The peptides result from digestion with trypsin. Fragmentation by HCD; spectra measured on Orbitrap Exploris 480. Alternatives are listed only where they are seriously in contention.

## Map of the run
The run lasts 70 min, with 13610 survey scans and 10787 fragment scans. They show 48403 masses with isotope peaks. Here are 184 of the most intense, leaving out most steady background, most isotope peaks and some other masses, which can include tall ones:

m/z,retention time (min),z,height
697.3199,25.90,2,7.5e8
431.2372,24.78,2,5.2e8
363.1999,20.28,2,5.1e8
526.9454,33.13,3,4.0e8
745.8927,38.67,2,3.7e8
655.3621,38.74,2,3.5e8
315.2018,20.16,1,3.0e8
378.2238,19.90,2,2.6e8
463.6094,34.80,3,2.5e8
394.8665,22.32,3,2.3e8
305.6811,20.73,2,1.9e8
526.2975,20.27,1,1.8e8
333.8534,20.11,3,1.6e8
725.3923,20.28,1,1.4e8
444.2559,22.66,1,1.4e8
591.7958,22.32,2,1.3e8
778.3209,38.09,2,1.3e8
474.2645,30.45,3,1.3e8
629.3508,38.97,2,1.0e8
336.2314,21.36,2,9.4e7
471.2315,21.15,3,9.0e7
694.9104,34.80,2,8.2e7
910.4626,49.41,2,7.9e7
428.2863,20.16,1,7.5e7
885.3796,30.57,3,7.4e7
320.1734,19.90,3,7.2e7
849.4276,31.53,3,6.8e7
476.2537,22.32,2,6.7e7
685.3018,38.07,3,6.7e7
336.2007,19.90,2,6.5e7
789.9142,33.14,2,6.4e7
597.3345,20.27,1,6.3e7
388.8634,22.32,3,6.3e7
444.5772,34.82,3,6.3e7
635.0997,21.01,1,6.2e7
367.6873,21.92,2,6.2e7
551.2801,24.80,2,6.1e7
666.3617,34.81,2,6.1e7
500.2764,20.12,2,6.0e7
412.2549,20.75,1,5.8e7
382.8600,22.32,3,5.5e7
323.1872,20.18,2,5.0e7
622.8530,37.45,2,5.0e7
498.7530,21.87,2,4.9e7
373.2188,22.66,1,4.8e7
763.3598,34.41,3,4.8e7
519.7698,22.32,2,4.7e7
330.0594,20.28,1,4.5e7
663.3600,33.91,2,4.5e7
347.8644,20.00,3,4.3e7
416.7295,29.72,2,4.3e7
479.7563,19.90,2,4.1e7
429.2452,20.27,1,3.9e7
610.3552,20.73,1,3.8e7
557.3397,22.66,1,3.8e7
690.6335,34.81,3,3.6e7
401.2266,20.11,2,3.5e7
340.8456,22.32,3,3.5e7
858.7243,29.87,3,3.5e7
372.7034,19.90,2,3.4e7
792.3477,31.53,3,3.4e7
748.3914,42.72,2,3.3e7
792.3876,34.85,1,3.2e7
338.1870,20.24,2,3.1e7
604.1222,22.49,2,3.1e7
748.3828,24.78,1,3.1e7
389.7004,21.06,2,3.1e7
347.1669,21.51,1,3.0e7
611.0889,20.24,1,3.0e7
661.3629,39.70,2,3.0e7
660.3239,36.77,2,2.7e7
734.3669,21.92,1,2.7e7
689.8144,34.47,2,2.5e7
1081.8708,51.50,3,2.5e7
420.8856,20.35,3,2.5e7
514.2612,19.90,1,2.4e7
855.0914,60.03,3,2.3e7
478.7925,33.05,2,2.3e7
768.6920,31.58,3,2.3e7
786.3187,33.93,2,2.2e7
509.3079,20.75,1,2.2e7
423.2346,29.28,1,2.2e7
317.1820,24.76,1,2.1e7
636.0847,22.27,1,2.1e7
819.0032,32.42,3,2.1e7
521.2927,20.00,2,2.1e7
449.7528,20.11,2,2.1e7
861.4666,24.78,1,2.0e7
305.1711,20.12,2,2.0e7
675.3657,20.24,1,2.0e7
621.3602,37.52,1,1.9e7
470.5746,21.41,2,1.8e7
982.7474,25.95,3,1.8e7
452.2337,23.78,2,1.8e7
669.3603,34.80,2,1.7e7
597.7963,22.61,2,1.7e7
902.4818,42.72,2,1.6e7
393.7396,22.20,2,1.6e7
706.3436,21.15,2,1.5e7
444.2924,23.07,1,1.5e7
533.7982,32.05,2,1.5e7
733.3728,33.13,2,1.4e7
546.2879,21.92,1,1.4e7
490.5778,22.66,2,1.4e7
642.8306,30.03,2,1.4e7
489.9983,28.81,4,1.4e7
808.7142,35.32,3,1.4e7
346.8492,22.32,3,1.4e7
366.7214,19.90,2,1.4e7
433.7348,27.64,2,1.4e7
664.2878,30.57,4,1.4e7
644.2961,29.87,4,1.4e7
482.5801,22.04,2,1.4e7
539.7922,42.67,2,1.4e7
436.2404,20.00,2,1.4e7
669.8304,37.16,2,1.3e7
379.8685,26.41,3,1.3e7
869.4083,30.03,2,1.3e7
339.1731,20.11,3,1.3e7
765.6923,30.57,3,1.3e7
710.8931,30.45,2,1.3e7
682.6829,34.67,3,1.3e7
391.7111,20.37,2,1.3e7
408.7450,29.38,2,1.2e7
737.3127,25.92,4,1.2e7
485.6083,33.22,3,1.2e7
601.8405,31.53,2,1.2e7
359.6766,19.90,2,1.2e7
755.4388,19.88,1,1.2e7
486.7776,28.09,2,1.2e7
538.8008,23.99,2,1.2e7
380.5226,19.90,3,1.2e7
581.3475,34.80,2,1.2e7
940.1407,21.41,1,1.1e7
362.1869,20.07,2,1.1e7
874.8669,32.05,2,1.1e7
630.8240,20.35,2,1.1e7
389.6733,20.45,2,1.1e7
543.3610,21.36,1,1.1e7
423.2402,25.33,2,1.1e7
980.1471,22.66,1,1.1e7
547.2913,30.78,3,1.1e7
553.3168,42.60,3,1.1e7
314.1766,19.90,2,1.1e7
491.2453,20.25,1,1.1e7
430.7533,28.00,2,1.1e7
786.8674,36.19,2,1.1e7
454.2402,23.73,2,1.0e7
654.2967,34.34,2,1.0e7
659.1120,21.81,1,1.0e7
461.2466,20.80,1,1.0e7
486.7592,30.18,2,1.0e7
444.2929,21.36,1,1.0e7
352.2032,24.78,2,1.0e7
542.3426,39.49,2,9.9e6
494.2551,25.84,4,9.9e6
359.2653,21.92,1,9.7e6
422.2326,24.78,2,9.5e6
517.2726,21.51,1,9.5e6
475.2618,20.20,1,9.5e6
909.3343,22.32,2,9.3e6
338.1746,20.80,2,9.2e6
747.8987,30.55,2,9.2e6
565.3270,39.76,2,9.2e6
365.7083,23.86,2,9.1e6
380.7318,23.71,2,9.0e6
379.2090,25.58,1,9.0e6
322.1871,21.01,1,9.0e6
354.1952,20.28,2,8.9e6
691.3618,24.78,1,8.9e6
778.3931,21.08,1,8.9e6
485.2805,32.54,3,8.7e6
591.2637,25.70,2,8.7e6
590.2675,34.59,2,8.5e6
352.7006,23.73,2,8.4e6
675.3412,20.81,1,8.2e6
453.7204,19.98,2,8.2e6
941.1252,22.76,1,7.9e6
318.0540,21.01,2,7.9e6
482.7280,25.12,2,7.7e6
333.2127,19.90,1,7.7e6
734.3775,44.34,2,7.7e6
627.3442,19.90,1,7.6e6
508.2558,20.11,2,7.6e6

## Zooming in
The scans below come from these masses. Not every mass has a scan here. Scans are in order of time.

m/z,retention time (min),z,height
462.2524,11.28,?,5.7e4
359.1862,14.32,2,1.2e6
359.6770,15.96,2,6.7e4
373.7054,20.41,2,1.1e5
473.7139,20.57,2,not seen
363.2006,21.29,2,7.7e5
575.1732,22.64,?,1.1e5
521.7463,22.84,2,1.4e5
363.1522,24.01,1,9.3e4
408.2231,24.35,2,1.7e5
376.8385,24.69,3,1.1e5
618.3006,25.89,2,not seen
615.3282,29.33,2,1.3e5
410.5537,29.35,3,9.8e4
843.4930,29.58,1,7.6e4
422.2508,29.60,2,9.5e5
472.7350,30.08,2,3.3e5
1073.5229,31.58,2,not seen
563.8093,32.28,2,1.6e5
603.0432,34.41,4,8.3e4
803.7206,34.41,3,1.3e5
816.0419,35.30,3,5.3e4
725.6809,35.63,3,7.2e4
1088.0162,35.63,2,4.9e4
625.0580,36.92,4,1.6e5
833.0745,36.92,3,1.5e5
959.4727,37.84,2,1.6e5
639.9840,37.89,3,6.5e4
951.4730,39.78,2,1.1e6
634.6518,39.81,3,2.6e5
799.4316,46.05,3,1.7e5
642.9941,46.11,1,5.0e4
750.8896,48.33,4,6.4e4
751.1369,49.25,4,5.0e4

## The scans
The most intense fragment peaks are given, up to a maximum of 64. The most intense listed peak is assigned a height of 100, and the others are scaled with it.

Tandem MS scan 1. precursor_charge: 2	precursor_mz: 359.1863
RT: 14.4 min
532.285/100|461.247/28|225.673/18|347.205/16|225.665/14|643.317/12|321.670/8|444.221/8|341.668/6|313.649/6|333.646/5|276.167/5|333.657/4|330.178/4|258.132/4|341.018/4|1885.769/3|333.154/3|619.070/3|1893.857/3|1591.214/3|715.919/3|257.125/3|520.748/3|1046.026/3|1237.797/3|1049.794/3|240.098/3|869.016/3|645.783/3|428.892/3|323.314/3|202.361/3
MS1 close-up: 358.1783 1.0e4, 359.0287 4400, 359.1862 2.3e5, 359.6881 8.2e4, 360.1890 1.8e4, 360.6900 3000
Suggested sequence: GQANATR
Match confidence: firm, 99%
Identified fragments:
m/z 240.098: b3-NH3
m/z 257.125: b3
m/z 258.132: y5-NH3(2+)
m/z 276.167: y2
m/z 321.670: y6-H2O(2+)
m/z 330.178: y3-NH3
m/z 347.205: y3
m/z 444.221: y4-NH3
m/z 461.247: y4
m/z 532.285: y5
m/z 643.317: y6-NH3

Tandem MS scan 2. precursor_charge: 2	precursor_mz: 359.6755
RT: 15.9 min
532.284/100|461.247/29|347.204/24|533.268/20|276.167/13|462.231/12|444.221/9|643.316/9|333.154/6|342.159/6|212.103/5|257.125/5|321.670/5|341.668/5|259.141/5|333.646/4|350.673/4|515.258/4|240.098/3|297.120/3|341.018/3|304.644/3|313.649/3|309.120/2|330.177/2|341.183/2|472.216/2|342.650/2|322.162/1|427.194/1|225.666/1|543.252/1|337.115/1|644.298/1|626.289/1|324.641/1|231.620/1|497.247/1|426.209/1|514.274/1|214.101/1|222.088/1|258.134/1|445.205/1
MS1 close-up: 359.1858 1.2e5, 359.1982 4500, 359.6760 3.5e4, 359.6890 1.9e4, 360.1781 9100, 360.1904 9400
Compared with scan 1, this peptide measures about 0.98 Da heavier. The peaks in common include scan 1's b3, y2 and y3. Moved by the same mass: scan 1's y4 to 462.231, y5 to 533.268.
Suggested sequence: GQAN[Deamidated]ATR
Match confidence: tentative, 60%
Other candidates: GQ[Deamidated]ANATR, speculative, 20%; GQANATR selected as M+1, speculative, 5%
Identified fragments (best match):
m/z 231.620: y4(2+)
m/z 240.098: b3-NH3
m/z 257.125: b3
m/z 258.134: y5-H2O(2+)
m/z 259.141: y2-NH3
m/z 276.167: y2
m/z 322.162: y6-H2O(2+)
m/z 330.177: y3-NH3
m/z 347.204: y3
m/z 350.673: parent-H2O(2+)
m/z 444.221: y4-H2O
m/z 445.205: y4-NH3
m/z 462.231: y4
m/z 515.258: y5-H2O
m/z 533.268: y5
m/z 643.316: y6-H2O
m/z 644.298: y6-NH3

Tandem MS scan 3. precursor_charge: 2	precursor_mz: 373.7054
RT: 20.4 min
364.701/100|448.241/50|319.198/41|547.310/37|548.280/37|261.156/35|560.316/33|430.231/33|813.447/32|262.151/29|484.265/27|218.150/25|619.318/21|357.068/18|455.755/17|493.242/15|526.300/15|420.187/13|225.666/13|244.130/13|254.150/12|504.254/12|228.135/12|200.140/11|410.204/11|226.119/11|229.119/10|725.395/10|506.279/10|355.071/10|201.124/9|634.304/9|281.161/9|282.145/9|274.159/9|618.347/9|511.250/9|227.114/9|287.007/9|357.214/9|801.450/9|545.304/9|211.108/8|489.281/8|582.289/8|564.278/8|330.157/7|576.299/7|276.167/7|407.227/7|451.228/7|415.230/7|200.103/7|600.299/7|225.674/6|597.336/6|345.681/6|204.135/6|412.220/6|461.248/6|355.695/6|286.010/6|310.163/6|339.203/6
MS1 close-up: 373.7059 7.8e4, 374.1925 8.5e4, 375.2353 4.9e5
Suggested sequence: QAVETAK
Match confidence: firm, 99%
Identified fragments:
m/z 200.103: b2
m/z 200.140: y2-H2O
m/z 201.124: y2-NH3
m/z 218.150: y2
m/z 274.159: y5(2+)
m/z 281.161: b3-H2O
m/z 282.145: b3-NH3
m/z 319.198: y3
m/z 364.701: parent-H2O(2+)
m/z 410.204: b4-H2O
m/z 430.231: y4-H2O
m/z 448.241: y4
m/z 511.250: b5-H2O
m/z 547.310: y5
m/z 582.289: b6-H2O
m/z 600.299: b6
m/z 618.347: y6

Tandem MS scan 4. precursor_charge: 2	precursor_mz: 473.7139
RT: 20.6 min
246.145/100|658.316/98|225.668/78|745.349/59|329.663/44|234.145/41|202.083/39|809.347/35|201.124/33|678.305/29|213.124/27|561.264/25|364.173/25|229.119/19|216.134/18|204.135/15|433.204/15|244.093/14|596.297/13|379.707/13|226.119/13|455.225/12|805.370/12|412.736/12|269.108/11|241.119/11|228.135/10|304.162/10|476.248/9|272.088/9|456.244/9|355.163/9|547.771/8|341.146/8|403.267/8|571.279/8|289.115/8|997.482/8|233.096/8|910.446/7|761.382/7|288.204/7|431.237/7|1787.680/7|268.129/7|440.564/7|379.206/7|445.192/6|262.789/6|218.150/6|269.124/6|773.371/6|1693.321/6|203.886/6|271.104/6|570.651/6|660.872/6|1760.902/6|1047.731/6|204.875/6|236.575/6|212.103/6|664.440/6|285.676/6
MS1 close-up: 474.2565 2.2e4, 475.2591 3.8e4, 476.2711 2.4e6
Suggested sequence: SNSPQEER
Match confidence: firm, 99%
Identified fragments:
m/z 202.083: b2
m/z 271.104: b3-H2O
m/z 272.088: b3-NH3
m/z 289.115: b3
m/z 304.162: y2
m/z 329.663: y5(2+)
m/z 355.163: PQE internal
m/z 364.173: y6-H2O(2+)
m/z 433.204: y3
m/z 561.264: y4
m/z 658.316: y5
m/z 745.349: y6

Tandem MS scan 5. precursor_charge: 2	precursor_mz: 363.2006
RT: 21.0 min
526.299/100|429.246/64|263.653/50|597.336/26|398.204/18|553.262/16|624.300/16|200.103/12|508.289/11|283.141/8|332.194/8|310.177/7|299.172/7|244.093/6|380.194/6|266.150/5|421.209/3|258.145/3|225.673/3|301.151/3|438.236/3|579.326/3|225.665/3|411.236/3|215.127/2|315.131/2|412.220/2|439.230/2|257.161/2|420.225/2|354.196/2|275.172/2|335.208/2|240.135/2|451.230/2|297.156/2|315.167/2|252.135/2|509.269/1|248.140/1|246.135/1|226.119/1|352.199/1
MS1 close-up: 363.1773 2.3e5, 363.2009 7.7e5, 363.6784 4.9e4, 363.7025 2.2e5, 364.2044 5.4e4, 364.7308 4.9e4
Suggested sequence: GAAPPGQK
Match confidence: firm, 99%
Identified fragments:
m/z 200.103: b3
m/z 215.127: y4(2+)
m/z 240.135: AAP internal
m/z 252.135: PPG internal
m/z 257.161: y2-H2O
m/z 258.145: y2-NH3
m/z 263.653: y5(2+)
m/z 266.150: APP internal
m/z 275.172: y2
m/z 283.141: PGQ internal
m/z 297.156: b4
m/z 299.172: y6(2+)
m/z 315.167: y3-NH3
m/z 332.194: y3
m/z 354.196: parent-H2O(2+)
m/z 380.194: PPGQ internal
m/z 411.236: y4-H2O
m/z 412.220: y4-NH3
m/z 429.246: y4
m/z 451.230: b6
m/z 509.269: y5-NH3
m/z 526.299: y5
m/z 597.336: y6

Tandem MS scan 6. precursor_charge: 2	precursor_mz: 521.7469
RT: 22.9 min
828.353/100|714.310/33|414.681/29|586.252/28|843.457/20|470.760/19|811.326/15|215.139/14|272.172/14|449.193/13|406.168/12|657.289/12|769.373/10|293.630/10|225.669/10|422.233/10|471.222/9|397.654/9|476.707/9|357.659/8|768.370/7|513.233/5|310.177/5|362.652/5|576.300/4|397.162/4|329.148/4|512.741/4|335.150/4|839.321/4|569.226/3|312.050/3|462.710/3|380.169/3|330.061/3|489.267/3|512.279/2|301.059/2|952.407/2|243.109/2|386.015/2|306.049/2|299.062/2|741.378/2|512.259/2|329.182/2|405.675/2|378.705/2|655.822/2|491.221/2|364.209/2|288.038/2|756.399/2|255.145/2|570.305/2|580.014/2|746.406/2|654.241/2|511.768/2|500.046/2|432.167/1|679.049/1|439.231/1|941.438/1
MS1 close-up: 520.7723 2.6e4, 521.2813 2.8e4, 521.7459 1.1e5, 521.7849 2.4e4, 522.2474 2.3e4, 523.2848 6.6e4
Suggested sequence: TINGAHNC[Carbamidomethyl]R
Match confidence: firm, 99%
Identified fragments:
m/z 215.139: b2
m/z 243.109: NGA internal
m/z 293.630: y4(2+)
m/z 329.148: y5(2+)
m/z 329.182: b3
m/z 335.150: y2
m/z 357.659: y6(2+)
m/z 380.169: NGAH internal
m/z 406.168: y7-NH3(2+)
m/z 414.681: y7(2+)
m/z 432.167: y3-NH3
m/z 439.231: b5-H2O
m/z 449.193: y3
m/z 462.710: y8-NH3(2+)
m/z 471.222: y8(2+)
m/z 512.741: parent-H2O(2+)
m/z 513.233: parent-NH3(2+)
m/z 569.226: y4-NH3
m/z 586.252: y4
m/z 657.289: y5
m/z 714.310: y6
m/z 811.326: y7-NH3
m/z 828.353: y7
m/z 941.438: y8

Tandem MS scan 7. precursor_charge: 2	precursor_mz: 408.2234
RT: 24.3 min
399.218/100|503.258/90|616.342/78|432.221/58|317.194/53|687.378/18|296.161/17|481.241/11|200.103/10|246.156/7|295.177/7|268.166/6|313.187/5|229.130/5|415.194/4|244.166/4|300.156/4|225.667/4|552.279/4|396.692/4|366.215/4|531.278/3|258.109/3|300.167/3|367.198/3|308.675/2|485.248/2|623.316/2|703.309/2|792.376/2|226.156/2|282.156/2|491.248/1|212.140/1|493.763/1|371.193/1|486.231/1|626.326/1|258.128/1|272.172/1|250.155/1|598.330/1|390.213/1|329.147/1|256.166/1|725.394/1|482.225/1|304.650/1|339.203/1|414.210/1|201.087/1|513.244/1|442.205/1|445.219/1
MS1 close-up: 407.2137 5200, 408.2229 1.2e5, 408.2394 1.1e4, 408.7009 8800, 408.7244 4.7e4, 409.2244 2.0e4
Suggested sequence: QALADAAR
Match confidence: firm, 99%
Identified fragments:
m/z 200.103: b2
m/z 229.130: y2-NH3
m/z 246.156: y2
m/z 256.166: ALA internal
m/z 258.109: ADA internal
m/z 295.177: b3-H2O
m/z 296.161: b3-NH3
m/z 300.156: LAD internal
m/z 300.167: y3-NH3
m/z 308.675: y6(2+)
m/z 313.187: b3
m/z 317.194: y3
m/z 329.147: ADAA internal
m/z 366.215: b4-H2O
m/z 367.198: b4-NH3
m/z 371.193: ALAD internal
m/z 399.218: parent-H2O(2+)
m/z 414.210: y4-H2O
m/z 415.194: y4-NH3
m/z 432.221: y4
m/z 481.241: b5-H2O
m/z 482.225: b5-NH3
m/z 485.248: y5-H2O
m/z 486.231: y5-NH3
m/z 503.258: y5
m/z 552.279: b6-H2O
m/z 598.330: y6-H2O
m/z 616.342: y6
m/z 623.316: b7-H2O
m/z 687.378: y7

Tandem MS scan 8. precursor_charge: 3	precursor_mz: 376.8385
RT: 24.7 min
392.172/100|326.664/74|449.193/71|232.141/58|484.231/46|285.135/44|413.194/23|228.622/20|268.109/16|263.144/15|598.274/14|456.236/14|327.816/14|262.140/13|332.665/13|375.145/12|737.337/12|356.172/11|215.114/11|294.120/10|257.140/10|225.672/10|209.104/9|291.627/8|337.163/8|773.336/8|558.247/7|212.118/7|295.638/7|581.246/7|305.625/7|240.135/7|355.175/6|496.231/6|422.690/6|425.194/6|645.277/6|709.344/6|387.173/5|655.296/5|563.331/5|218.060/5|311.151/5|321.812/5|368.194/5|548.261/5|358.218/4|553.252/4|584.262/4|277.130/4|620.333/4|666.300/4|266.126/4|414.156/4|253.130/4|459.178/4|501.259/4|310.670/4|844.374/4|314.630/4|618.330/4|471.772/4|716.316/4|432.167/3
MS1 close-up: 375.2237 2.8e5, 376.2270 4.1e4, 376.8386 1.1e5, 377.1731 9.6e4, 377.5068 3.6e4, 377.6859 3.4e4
Suggested sequence: FHAGAN[Ammonia-loss]VGC[Carbamidomethyl]GR
Match confidence: fair, 75%
Other candidates: something unlisted, speculative, 25%
Identified fragments:
m/z 209.104: HA internal
m/z 215.114: y2-NH3
m/z 218.060: GC[Carbamidomethyl] internal
m/z 232.141: y2
m/z 257.140: a2
m/z 266.126: HAG internal
m/z 285.135: b2
m/z 314.630: y6-NH3(2+)
m/z 327.816: y10(3+)
m/z 337.163: HAGA internal
m/z 356.172: b3
m/z 375.145: y3-NH3
m/z 387.173: y8(2+)
m/z 392.172: y3
m/z 413.194: b4
m/z 422.690: y9(2+)
m/z 432.167: y4-NH3
m/z 449.193: y4
m/z 456.236: a5
m/z 484.231: b5
m/z 548.261: y5
m/z 553.252: a6
m/z 581.246: b6
m/z 645.277: y6
m/z 709.344: a8
m/z 716.316: y7
m/z 737.337: b8
m/z 773.336: y8
m/z 844.374: y9

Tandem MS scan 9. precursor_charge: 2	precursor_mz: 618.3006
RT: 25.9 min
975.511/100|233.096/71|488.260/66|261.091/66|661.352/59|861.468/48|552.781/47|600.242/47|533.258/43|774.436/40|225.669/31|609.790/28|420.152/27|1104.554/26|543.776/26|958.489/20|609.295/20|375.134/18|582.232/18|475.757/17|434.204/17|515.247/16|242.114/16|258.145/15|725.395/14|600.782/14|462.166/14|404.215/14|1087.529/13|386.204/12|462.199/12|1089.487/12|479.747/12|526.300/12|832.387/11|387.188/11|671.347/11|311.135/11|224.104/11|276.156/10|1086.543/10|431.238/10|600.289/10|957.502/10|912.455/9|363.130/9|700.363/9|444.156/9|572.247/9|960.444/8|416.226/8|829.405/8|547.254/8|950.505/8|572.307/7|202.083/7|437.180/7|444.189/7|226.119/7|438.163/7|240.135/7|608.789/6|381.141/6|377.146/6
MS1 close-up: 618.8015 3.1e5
Suggested sequence: MENSLKEQEK
Match confidence: firm, 99%
Identified fragments:
m/z 202.083: NS internal
m/z 233.096: a2
m/z 258.145: y2-H2O
m/z 261.091: b2
m/z 276.156: y2
m/z 375.134: b3
m/z 386.204: y3-H2O
m/z 387.188: y3-NH3
m/z 404.215: y3
m/z 431.238: y7(2+)
m/z 444.156: b4-H2O
m/z 462.166: b4
m/z 479.747: y8-NH3(2+)
m/z 488.260: y8(2+)
m/z 515.247: y4-H2O
m/z 533.258: y4
m/z 543.776: y9-H2O(2+)
m/z 552.781: y9(2+)
m/z 609.295: parent-H2O(2+)
m/z 609.790: parent-NH3(2+)
m/z 661.352: y5
m/z 774.436: y6
m/z 832.387: b7
m/z 861.468: y7
m/z 957.502: y8-H2O
m/z 958.489: y8-NH3
m/z 960.444: b8
m/z 975.511: y8
m/z 1086.543: y9-H2O
m/z 1087.529: y9-NH3
m/z 1089.487: b9
m/z 1104.554: y9

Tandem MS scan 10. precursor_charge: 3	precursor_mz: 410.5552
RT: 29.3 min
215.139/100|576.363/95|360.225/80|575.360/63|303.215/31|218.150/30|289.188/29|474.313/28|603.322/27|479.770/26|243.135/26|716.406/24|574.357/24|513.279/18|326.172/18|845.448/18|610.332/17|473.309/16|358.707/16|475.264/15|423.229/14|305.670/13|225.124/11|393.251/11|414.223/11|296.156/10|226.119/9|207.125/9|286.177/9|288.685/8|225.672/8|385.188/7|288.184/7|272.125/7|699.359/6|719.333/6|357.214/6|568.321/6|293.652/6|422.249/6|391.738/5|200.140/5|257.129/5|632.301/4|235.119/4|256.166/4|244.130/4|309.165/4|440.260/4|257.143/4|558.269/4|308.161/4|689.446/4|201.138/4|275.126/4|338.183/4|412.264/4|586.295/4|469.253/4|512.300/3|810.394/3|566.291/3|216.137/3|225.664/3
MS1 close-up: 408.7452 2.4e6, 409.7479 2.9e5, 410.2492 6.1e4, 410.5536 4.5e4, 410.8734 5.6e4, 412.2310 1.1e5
Suggested sequence: DGVIEIQGDKR
Match confidence: firm, 99%
Identified fragments:
m/z 244.130: a3
m/z 272.125: b3
m/z 293.652: y5-NH3(2+)
m/z 303.215: y2
m/z 358.707: y6(2+)
m/z 414.223: y7-H2O(2+)
m/z 423.229: y7(2+)
m/z 475.264: y4
m/z 479.770: y8(2+)
m/z 586.295: y5-NH3
m/z 603.322: y5
m/z 716.406: y6
m/z 845.448: y7

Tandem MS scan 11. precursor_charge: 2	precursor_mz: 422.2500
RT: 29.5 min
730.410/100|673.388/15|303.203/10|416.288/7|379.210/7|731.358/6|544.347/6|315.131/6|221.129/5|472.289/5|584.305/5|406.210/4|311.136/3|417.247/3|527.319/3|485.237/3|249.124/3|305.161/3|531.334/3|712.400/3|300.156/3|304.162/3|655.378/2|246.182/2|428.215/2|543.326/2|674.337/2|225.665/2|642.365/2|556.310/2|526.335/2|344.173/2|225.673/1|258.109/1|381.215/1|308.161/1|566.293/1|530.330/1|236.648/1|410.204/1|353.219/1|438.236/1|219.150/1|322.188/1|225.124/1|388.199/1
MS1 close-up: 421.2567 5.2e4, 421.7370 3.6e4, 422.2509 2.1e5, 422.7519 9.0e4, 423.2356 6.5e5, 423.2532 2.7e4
Suggested sequence: IGEQLGVK
Match confidence: firm, 99%
Identified fragments:
m/z 246.182: y2
m/z 258.109: EQ internal
m/z 300.156: b3
m/z 303.203: y3
m/z 315.131: GEQ internal
m/z 410.204: b4-H2O
m/z 416.288: y4
m/z 428.215: b4
m/z 527.319: y5-NH3
m/z 544.347: y5
m/z 655.378: y6-H2O
m/z 673.388: y6
m/z 712.400: y7-H2O
m/z 730.410: y7

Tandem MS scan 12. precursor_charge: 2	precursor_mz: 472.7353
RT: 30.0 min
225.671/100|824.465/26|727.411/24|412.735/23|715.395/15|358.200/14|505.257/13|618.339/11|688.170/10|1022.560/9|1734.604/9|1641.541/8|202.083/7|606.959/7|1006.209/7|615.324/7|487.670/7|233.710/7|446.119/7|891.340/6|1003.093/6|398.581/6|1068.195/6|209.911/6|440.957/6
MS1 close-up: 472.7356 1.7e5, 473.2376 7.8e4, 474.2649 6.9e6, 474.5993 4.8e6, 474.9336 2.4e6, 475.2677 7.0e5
Suggested sequence: NDPLAMQR
Match confidence: good, 85%
Other candidates: something unlisted, speculative, 15%
Identified fragments:
m/z 202.083: a2
m/z 358.200: y6(2+)
m/z 505.257: y4
m/z 618.339: y5
m/z 715.395: y6

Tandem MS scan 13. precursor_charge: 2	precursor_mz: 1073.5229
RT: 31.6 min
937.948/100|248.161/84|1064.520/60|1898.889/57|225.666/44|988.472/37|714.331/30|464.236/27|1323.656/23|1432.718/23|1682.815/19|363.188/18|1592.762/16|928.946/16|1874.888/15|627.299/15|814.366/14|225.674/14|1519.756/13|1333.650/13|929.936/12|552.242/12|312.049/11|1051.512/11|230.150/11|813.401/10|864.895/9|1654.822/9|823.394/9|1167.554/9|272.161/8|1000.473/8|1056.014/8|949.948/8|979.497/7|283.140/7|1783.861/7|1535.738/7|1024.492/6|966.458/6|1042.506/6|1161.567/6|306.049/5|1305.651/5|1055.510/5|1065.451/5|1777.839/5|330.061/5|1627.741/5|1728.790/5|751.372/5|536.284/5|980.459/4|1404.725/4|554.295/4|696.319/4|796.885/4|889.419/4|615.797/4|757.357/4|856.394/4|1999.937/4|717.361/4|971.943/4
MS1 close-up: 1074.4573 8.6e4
Suggested sequence: VATPGQGPDRPQEVSYTDTK
Match confidence: firm, 99%
Identified fragments:
m/z 230.150: y2-H2O
m/z 248.161: y2
m/z 272.161: b3
m/z 283.140: PGQ internal
m/z 363.188: y3
m/z 464.236: y4
m/z 536.284: b6-H2O
m/z 552.242: PGQGPD internal
m/z 554.295: b6
m/z 627.299: y5
m/z 696.319: y6-H2O
m/z 714.331: y6
m/z 751.372: b15-H2O(2+)
m/z 796.885: y14(2+)
m/z 813.401: y7
m/z 823.394: b9
m/z 889.419: y16(2+)
m/z 928.946: y17-H2O(2+)
m/z 937.948: y17(2+)
m/z 949.948: b18(2+)
m/z 979.497: b10
m/z 988.472: y18(2+)
m/z 1000.473: b19(2+)
m/z 1064.520: parent-H2O(2+)
m/z 1167.554: y10
m/z 1305.651: y11-H2O
m/z 1323.656: y11
m/z 1333.650: b13
m/z 1404.725: a14
m/z 1432.718: b14
m/z 1519.756: b15
m/z 1535.738: y13
m/z 1592.762: y14
m/z 1654.822: a16
m/z 1682.815: b16
m/z 1777.839: y16
m/z 1783.861: b17
m/z 1874.888: y17
m/z 1898.889: b18
m/z 1999.937: b19

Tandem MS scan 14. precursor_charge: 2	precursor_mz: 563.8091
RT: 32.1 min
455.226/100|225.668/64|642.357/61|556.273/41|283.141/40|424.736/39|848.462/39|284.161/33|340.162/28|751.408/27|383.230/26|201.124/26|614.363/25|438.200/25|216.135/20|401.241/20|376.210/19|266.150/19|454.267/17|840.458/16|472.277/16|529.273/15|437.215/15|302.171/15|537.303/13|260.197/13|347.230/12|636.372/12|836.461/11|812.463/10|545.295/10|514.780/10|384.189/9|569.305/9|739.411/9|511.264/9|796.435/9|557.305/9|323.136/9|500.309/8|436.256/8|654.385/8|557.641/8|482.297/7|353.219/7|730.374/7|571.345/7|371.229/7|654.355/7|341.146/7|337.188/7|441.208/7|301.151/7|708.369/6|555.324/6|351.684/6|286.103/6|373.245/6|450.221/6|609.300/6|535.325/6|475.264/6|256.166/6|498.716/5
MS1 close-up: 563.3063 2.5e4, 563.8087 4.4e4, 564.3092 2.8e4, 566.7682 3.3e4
Suggested sequence: VTTVVATPGQGP
Match confidence: firm, 99%
Identified fragments:
m/z 201.124: b2
m/z 283.141: y3-H2O
m/z 284.161: b3-H2O
m/z 301.151: y3
m/z 302.171: b3
m/z 340.162: y4-H2O
m/z 341.146: y4-NH3
m/z 371.229: TVVA internal
m/z 373.245: a4
m/z 383.230: b4-H2O
m/z 384.189: TPGQ internal
m/z 401.241: b4
m/z 438.200: y5-NH3
m/z 455.226: y5
m/z 482.297: b5-H2O
m/z 500.309: b5
m/z 556.273: y6
m/z 571.345: b6
m/z 609.300: y7-H2O
m/z 654.385: b7-H2O
m/z 708.369: y8-H2O

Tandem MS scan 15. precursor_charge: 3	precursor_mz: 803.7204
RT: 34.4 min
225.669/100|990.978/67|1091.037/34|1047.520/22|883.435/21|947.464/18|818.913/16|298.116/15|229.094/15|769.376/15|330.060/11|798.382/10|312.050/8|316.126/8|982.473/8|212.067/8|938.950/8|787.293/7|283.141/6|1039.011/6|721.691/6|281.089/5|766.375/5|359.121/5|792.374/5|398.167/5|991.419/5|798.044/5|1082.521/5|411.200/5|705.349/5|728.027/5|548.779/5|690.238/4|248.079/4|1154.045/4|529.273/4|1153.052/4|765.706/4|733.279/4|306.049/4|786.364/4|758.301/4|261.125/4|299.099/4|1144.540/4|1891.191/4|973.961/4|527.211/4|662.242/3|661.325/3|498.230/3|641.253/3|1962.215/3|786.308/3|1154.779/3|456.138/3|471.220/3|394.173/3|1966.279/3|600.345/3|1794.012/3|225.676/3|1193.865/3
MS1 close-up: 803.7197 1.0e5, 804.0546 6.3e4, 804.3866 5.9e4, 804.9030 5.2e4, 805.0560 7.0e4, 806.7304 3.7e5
Suggested sequence: NNSLSQEVQNAQHQREELER
Match confidence: good, 90%
Identified fragments:
m/z 212.067: b2-NH3
m/z 229.094: b2
m/z 298.116: b3-H2O
m/z 299.099: b3-NH3
m/z 316.126: b3
m/z 411.200: b4-H2O
m/z 471.220: EVQN internal
m/z 498.230: b5-H2O
m/z 548.779: y8(2+)
m/z 705.349: y11(2+)
m/z 765.706: y19(3+)
m/z 769.376: y12(2+)
m/z 798.044: parent-NH3(3+)
m/z 798.382: parent-NH3(3+) isotope
m/z 818.913: y13(2+)
m/z 883.435: y14(2+)
m/z 938.950: y15-NH3(2+)
m/z 947.464: y15(2+)
m/z 990.978: y16(2+)
m/z 1039.011: y17-NH3(2+)
m/z 1047.520: y17(2+)
m/z 1082.521: y18-NH3(2+)
m/z 1091.037: y18(2+)

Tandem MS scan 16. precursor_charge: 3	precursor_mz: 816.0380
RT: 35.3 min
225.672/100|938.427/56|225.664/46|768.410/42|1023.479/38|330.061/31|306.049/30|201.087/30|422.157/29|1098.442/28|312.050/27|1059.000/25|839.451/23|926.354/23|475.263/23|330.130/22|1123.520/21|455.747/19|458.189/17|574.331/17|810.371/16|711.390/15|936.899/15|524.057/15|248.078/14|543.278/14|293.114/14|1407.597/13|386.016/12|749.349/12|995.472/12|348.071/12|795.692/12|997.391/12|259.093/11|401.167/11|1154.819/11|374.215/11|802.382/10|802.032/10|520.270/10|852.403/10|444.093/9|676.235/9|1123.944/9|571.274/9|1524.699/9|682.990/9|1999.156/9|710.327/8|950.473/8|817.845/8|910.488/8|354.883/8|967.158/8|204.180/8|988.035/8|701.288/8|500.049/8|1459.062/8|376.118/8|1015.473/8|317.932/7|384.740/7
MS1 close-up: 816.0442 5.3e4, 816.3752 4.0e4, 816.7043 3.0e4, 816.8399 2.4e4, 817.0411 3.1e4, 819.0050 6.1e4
Suggested sequence: AEEAGIGDTPSLEDEAAGHVTQAR plus a sodium ion in place of a proton (+21.982 Da), site not determined
Match confidence: good, 90%
Identified fragments:
m/z 201.087: b2
m/z 259.093: EE internal
m/z 330.130: b3
m/z 374.215: y3
m/z 401.167: b4
m/z 455.747: y9(2+)
m/z 458.189: b5
m/z 475.263: y4
m/z 520.270: y10(2+)
m/z 543.278: a6
m/z 571.274: b6
m/z 574.331: y5
m/z 711.390: y6
m/z 749.349: y22(3+)
m/z 768.410: y7
m/z 810.371: parent-NH3(3+)
m/z 839.451: y8
m/z 852.403: y16(2+)
m/z 910.488: y9
m/z 936.899: b19(2+)
m/z 938.427: y18(2+)
m/z 1023.479: y20(2+)
m/z 1059.000: y21(2+)
m/z 1123.520: y22(2+)
m/z 1407.597: b14

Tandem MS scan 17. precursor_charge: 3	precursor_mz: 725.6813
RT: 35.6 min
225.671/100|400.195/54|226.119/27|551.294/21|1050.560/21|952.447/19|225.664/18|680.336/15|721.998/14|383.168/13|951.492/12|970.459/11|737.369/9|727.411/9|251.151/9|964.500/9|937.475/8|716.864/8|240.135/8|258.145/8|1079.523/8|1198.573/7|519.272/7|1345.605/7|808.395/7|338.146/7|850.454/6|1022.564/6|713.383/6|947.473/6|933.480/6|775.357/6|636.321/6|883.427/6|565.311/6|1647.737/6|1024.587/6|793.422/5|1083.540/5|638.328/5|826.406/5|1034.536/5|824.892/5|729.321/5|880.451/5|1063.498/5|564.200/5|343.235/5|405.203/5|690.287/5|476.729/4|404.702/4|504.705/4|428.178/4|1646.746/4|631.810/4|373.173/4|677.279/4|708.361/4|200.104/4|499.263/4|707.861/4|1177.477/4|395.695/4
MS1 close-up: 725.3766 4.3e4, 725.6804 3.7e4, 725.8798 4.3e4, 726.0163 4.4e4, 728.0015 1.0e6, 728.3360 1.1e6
Suggested sequence: HLSNVSSTGSIDM[Oxidation]VDSPQLAT
Match confidence: firm, 99%
Identified fragments:
m/z 251.151: b2
m/z 404.702: b8-H2O(2+)
m/z 476.729: b10-H2O(2+)
m/z 551.294: b5
m/z 638.328: b6
m/z 808.395: b8-H2O
m/z 826.406: b8
m/z 883.427: b9
m/z 952.447: b10-H2O
m/z 970.459: b10
m/z 1083.540: b11
m/z 1198.573: b12
m/z 1345.605: b13
m/z 1646.746: b16
m/z 1647.737: b16 isotope

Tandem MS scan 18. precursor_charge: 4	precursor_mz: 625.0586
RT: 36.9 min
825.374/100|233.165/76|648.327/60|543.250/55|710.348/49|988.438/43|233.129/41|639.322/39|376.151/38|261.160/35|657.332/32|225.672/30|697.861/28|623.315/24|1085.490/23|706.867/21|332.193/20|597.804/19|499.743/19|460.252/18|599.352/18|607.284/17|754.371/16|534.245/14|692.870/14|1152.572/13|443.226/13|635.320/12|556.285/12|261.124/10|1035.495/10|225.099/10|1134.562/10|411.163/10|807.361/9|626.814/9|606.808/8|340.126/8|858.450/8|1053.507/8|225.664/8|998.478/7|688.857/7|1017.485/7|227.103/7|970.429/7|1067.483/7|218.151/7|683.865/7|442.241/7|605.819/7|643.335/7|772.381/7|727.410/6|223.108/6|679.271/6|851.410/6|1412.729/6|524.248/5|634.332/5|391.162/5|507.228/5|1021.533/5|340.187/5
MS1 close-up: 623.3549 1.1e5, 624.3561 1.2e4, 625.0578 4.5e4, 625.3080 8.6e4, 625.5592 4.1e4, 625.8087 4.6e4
Suggested sequence: FIMDKHPEITTVPYDSYQNAK
Match confidence: firm, 99%
Identified fragments:
m/z 218.151: y2
m/z 227.103: PE internal
m/z 233.129: PY-CO internal
m/z 233.165: a2
m/z 261.124: PY internal
m/z 261.160: b2
m/z 332.193: y3
m/z 340.187: PEI internal
m/z 376.151: PYD internal
m/z 442.241: y4-H2O
m/z 443.226: y4-NH3
m/z 460.252: y4
m/z 499.743: b8(2+)
m/z 507.228: b4
m/z 534.245: y9-H2O(2+)
m/z 543.250: y9(2+)
m/z 556.285: b9(2+)
m/z 597.804: b10-H2O(2+)
m/z 606.808: b10(2+)
m/z 623.315: y5
m/z 635.320: b5
m/z 648.327: b11-H2O(2+)
m/z 657.332: b11(2+)
m/z 697.861: b12-H2O(2+)
m/z 706.867: b12(2+)
m/z 710.348: y6
m/z 754.371: b6-H2O
m/z 772.381: b6
m/z 807.361: y7-H2O
m/z 825.374: y7
m/z 970.429: y8-H2O
m/z 988.438: y8
m/z 998.478: b8
m/z 1053.507: y18(2+)
m/z 1067.483: y9-H2O
m/z 1085.490: y9
m/z 1412.729: b12

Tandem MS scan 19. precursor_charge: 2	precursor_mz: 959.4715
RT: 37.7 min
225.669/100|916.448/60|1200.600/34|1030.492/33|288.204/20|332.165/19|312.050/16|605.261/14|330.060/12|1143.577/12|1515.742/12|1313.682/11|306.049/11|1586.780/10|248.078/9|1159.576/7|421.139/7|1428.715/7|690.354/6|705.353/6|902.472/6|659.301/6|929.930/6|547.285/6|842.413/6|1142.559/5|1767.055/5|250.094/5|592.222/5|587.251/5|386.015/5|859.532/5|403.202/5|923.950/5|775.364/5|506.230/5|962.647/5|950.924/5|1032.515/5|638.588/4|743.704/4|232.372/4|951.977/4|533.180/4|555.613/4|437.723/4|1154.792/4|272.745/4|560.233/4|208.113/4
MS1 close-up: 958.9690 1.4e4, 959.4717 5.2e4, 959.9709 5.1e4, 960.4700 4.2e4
Suggested sequence: AIM[Oxidation]ASDLGLNPNSAGSDIR
Match confidence: firm, 99%
Identified fragments:
m/z 288.204: y2
m/z 332.165: b3
m/z 403.202: b4
m/z 421.139: M[Oxidation]ASD internal
m/z 547.285: y5
m/z 587.251: b6-H2O
m/z 605.261: b6
m/z 705.353: y7
m/z 775.364: b8
m/z 916.448: y9
m/z 923.950: y18(2+)
m/z 1030.492: y10
m/z 1143.577: y11
m/z 1200.600: y12
m/z 1313.682: y13
m/z 1428.715: y14
m/z 1515.742: y15
m/z 1586.780: y16

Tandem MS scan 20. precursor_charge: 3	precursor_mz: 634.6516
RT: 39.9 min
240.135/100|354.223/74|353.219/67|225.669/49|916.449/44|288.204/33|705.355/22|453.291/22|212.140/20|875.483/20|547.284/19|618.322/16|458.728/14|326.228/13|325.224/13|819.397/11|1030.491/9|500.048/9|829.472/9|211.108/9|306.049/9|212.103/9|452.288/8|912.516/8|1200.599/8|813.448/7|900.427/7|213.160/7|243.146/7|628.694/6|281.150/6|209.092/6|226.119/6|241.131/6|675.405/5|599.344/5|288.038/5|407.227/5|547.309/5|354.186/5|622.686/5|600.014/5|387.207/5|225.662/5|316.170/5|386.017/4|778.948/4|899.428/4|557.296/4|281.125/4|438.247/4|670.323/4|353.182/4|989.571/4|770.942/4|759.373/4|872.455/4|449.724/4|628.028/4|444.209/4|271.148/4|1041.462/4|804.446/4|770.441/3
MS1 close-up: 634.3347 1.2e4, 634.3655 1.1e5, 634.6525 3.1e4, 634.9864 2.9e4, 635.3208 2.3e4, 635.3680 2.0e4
Relative to scan 19, this peptide measures about 16.00 Da lighter. Recurring here: that scan's y2, y5, y7, y9, y10 and y12. Moved by the same mass: that scan's b3 to 316.170, b4 to 387.207, b8 to 759.373.
Suggested sequence: AIMASDLGLNPNSAGSDIR
Match confidence: firm, 99%
Identified fragments:
m/z 288.204: y2
m/z 316.170: b3
m/z 353.182: y7(2+)
m/z 387.207: b4
m/z 449.724: y9-H2O(2+)
m/z 458.728: y9(2+)
m/z 547.284: y5
m/z 618.322: y6
m/z 705.355: y7
m/z 759.373: b8
m/z 819.397: y8
m/z 872.455: b9
m/z 899.428: y9-NH3
m/z 916.449: y9
m/z 1030.491: y10
m/z 1200.599: y12

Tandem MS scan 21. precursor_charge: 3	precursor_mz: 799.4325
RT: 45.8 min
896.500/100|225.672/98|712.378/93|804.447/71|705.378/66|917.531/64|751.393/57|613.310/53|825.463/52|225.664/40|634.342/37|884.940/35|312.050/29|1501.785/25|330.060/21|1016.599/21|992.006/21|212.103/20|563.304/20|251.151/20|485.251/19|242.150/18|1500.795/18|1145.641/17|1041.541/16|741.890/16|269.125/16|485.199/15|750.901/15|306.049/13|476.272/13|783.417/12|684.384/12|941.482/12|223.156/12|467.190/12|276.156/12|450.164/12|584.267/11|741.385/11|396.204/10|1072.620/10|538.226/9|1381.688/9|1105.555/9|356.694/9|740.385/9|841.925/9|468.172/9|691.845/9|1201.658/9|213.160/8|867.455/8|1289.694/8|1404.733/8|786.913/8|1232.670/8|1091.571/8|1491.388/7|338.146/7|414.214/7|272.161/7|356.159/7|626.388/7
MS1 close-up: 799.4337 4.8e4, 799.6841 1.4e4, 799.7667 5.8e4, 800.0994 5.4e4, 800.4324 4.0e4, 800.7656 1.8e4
Suggested sequence: HIYAQVIAPNGSEVLVAASTVEK
Match confidence: firm, 99%
Identified fragments:
m/z 212.103: PN internal
m/z 213.160: VI internal
m/z 223.156: a2
m/z 242.150: VAA internal
m/z 251.151: b2
m/z 269.125: PNG internal
m/z 276.156: y2
m/z 356.159: PNGS internal
m/z 356.694: b6(2+)
m/z 396.204: b3-H2O
m/z 414.214: b3
m/z 476.272: y4
m/z 485.199: PNGSE internal
m/z 485.251: b4
m/z 563.304: y5
m/z 584.267: PNGSEV internal
m/z 613.310: b5
m/z 634.342: y6
m/z 684.384: a6
m/z 705.378: y7
m/z 712.378: b6
m/z 740.385: b14(2+)
m/z 741.890: y15-H2O(2+)
m/z 750.901: y15(2+)
m/z 804.447: y8
m/z 825.463: b7
m/z 896.500: b8
m/z 917.531: y9
m/z 1016.599: y10
m/z 1145.641: y11
m/z 1232.670: y12
m/z 1289.694: y13
m/z 1500.795: y15
m/z 1501.785: y15 isotope

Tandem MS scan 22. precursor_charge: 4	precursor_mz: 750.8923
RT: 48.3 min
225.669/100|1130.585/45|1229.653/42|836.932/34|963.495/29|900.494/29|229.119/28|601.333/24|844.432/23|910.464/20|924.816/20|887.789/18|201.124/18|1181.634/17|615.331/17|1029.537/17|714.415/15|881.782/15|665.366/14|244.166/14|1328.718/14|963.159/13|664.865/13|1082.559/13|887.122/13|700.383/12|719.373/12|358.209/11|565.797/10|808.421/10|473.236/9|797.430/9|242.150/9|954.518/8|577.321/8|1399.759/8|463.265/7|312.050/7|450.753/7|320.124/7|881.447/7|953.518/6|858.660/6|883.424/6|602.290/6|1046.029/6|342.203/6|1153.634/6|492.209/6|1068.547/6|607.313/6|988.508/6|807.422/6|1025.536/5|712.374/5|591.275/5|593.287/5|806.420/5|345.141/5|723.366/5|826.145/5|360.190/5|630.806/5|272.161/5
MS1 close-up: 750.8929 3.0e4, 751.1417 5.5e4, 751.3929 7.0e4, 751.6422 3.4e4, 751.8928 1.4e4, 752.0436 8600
Suggested sequence: LDLQNGRIDGVFGDTAVVTEWLKDNPK
Match confidence: firm, 99%
Identified fragments:
m/z 201.124: a2
m/z 229.119: b2
m/z 242.150: LQ internal
m/z 244.166: y2
m/z 272.161: TAV internal
m/z 320.124: FGD internal
m/z 342.203: b3
m/z 345.141: GDTA internal
m/z 358.209: y3
m/z 450.753: y7(2+)
m/z 473.236: y4
m/z 565.797: y9(2+)
m/z 601.333: y5
m/z 607.313: y16(3+)
m/z 615.331: y10(2+)
m/z 664.865: y11(2+)
m/z 665.366: y11(2+) isotope
m/z 700.383: y12(2+)
m/z 714.415: y6
m/z 797.430: b7
m/z 806.420: y22(3+)
m/z 808.421: y14(2+)
m/z 844.432: y23(3+)
m/z 881.782: b24(3+)
m/z 887.122: y24(3+)
m/z 900.494: y7
m/z 910.464: y16(2+)
m/z 924.816: y25(3+)
m/z 963.159: y26(3+)
m/z 963.495: y26(3+) isotope
m/z 988.508: y18(2+)
m/z 1025.536: b9
m/z 1029.537: y8
m/z 1046.029: y19(2+)
m/z 1082.559: b10
m/z 1130.585: y9
m/z 1153.634: a11
m/z 1181.634: b11
m/z 1229.653: y10
m/z 1399.759: y12

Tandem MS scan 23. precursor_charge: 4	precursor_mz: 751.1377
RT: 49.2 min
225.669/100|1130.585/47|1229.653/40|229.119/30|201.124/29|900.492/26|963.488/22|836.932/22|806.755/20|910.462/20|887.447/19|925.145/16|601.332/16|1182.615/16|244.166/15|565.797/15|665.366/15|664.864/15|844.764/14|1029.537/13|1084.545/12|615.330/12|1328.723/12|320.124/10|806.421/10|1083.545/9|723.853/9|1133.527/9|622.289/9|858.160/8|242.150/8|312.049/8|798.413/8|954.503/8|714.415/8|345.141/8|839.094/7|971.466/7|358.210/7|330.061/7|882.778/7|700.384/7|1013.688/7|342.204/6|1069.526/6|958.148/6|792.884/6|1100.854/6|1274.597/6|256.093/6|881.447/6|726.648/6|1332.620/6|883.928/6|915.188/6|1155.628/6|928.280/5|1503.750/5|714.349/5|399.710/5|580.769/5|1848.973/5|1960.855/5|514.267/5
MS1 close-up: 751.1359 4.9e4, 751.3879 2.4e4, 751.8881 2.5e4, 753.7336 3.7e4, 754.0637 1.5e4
Relative to scan 22, the neutral mass is about 0.98 Da heavier. Recurring here: scan 22's y9, y9(2+), y10, y10(2+), y11(2+), y12(2+), y16(2+) and y22(3+). Shifted by that mass, divided by the ion's charge: that scan's b7 to 798.413, b10 to 1083.545, b11 to 1182.615, y23(3+) to 844.764, y24(3+) to 887.447.
Suggested sequence: LDLQN[Deamidated]GRIDGVFGDTAVVTEWLKDNPK
Match confidence: good, 95%
Identified fragments:
m/z 201.124: a2
m/z 229.119: b2
m/z 242.150: LQ internal
m/z 244.166: y2
m/z 320.124: FGD internal
m/z 342.204: b3
m/z 345.141: GDTA internal
m/z 358.210: y3
m/z 399.710: b7(2+)
m/z 565.797: y9(2+)
m/z 601.332: y5
m/z 615.330: y10(2+)
m/z 664.864: y11(2+)
m/z 665.366: y11(2+) isotope
m/z 700.384: y12(2+)
m/z 714.415: y6
m/z 792.884: b15-H2O(2+)
m/z 798.413: b7
m/z 806.421: y22(3+)
m/z 806.755: y22(3+) isotope
m/z 836.932: y15(2+)
m/z 844.764: y23(3+)
m/z 887.447: y24(3+)
m/z 900.492: y7
m/z 910.462: y16(2+)
m/z 925.145: y25(3+)
m/z 963.488: y26(3+)
m/z 1029.537: y8
m/z 1083.545: b10
m/z 1084.545: b10 isotope
m/z 1130.585: y9
m/z 1182.615: b11
m/z 1229.653: y10
m/z 1328.723: y11

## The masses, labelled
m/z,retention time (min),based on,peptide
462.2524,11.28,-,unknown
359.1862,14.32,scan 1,GQANATR
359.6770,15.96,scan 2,GQAN[Deamidated]ATR (modification uncertain)
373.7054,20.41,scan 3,QAVETAK
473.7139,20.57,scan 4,SNSPQEER
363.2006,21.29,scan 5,GAAPPGQK
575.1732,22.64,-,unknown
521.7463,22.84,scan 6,TINGAHNC[Carbamidomethyl]R
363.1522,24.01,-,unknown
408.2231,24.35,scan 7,QALADAAR
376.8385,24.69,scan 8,FHAGAN[Ammonia-loss]VGC[Carbamidomethyl]GR (uncertain)
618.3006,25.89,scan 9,MENSLKEQEK
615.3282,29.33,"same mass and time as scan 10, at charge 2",DGVIEIQGDKR
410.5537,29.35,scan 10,DGVIEIQGDKR
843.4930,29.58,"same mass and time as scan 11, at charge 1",IGEQLGVK
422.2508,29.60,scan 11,IGEQLGVK
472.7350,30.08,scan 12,NDPLAMQR
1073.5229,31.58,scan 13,VATPGQGPDRPQEVSYTDTK
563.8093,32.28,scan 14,VTTVVATPGQGP
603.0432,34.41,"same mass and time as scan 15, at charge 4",NNSLSQEVQNAQHQREELER
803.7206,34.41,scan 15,NNSLSQEVQNAQHQREELER
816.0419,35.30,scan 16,AEEAGIGDTPSLEDEAAGHVTQAR with a sodium ion in place of a proton (+21.982 Da); the site is not settled
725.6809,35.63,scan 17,HLSNVSSTGSIDM[Oxidation]VDSPQLAT
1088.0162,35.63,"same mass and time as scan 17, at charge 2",HLSNVSSTGSIDM[Oxidation]VDSPQLAT
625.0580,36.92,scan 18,FIMDKHPEITTVPYDSYQNAK
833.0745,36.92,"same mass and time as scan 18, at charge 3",FIMDKHPEITTVPYDSYQNAK
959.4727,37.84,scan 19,AIM[Oxidation]ASDLGLNPNSAGSDIR
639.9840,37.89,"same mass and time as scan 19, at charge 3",AIM[Oxidation]ASDLGLNPNSAGSDIR
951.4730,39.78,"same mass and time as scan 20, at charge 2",AIMASDLGLNPNSAGSDIR
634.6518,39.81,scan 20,AIMASDLGLNPNSAGSDIR
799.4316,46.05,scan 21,HIYAQVIAPNGSEVLVAASTVEK
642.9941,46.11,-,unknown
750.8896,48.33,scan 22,LDLQNGRIDGVFGDTAVVTEWLKDNPK
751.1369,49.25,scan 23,LDLQN[Deamidated]GRIDGVFGDTAVVTEWLKDNPK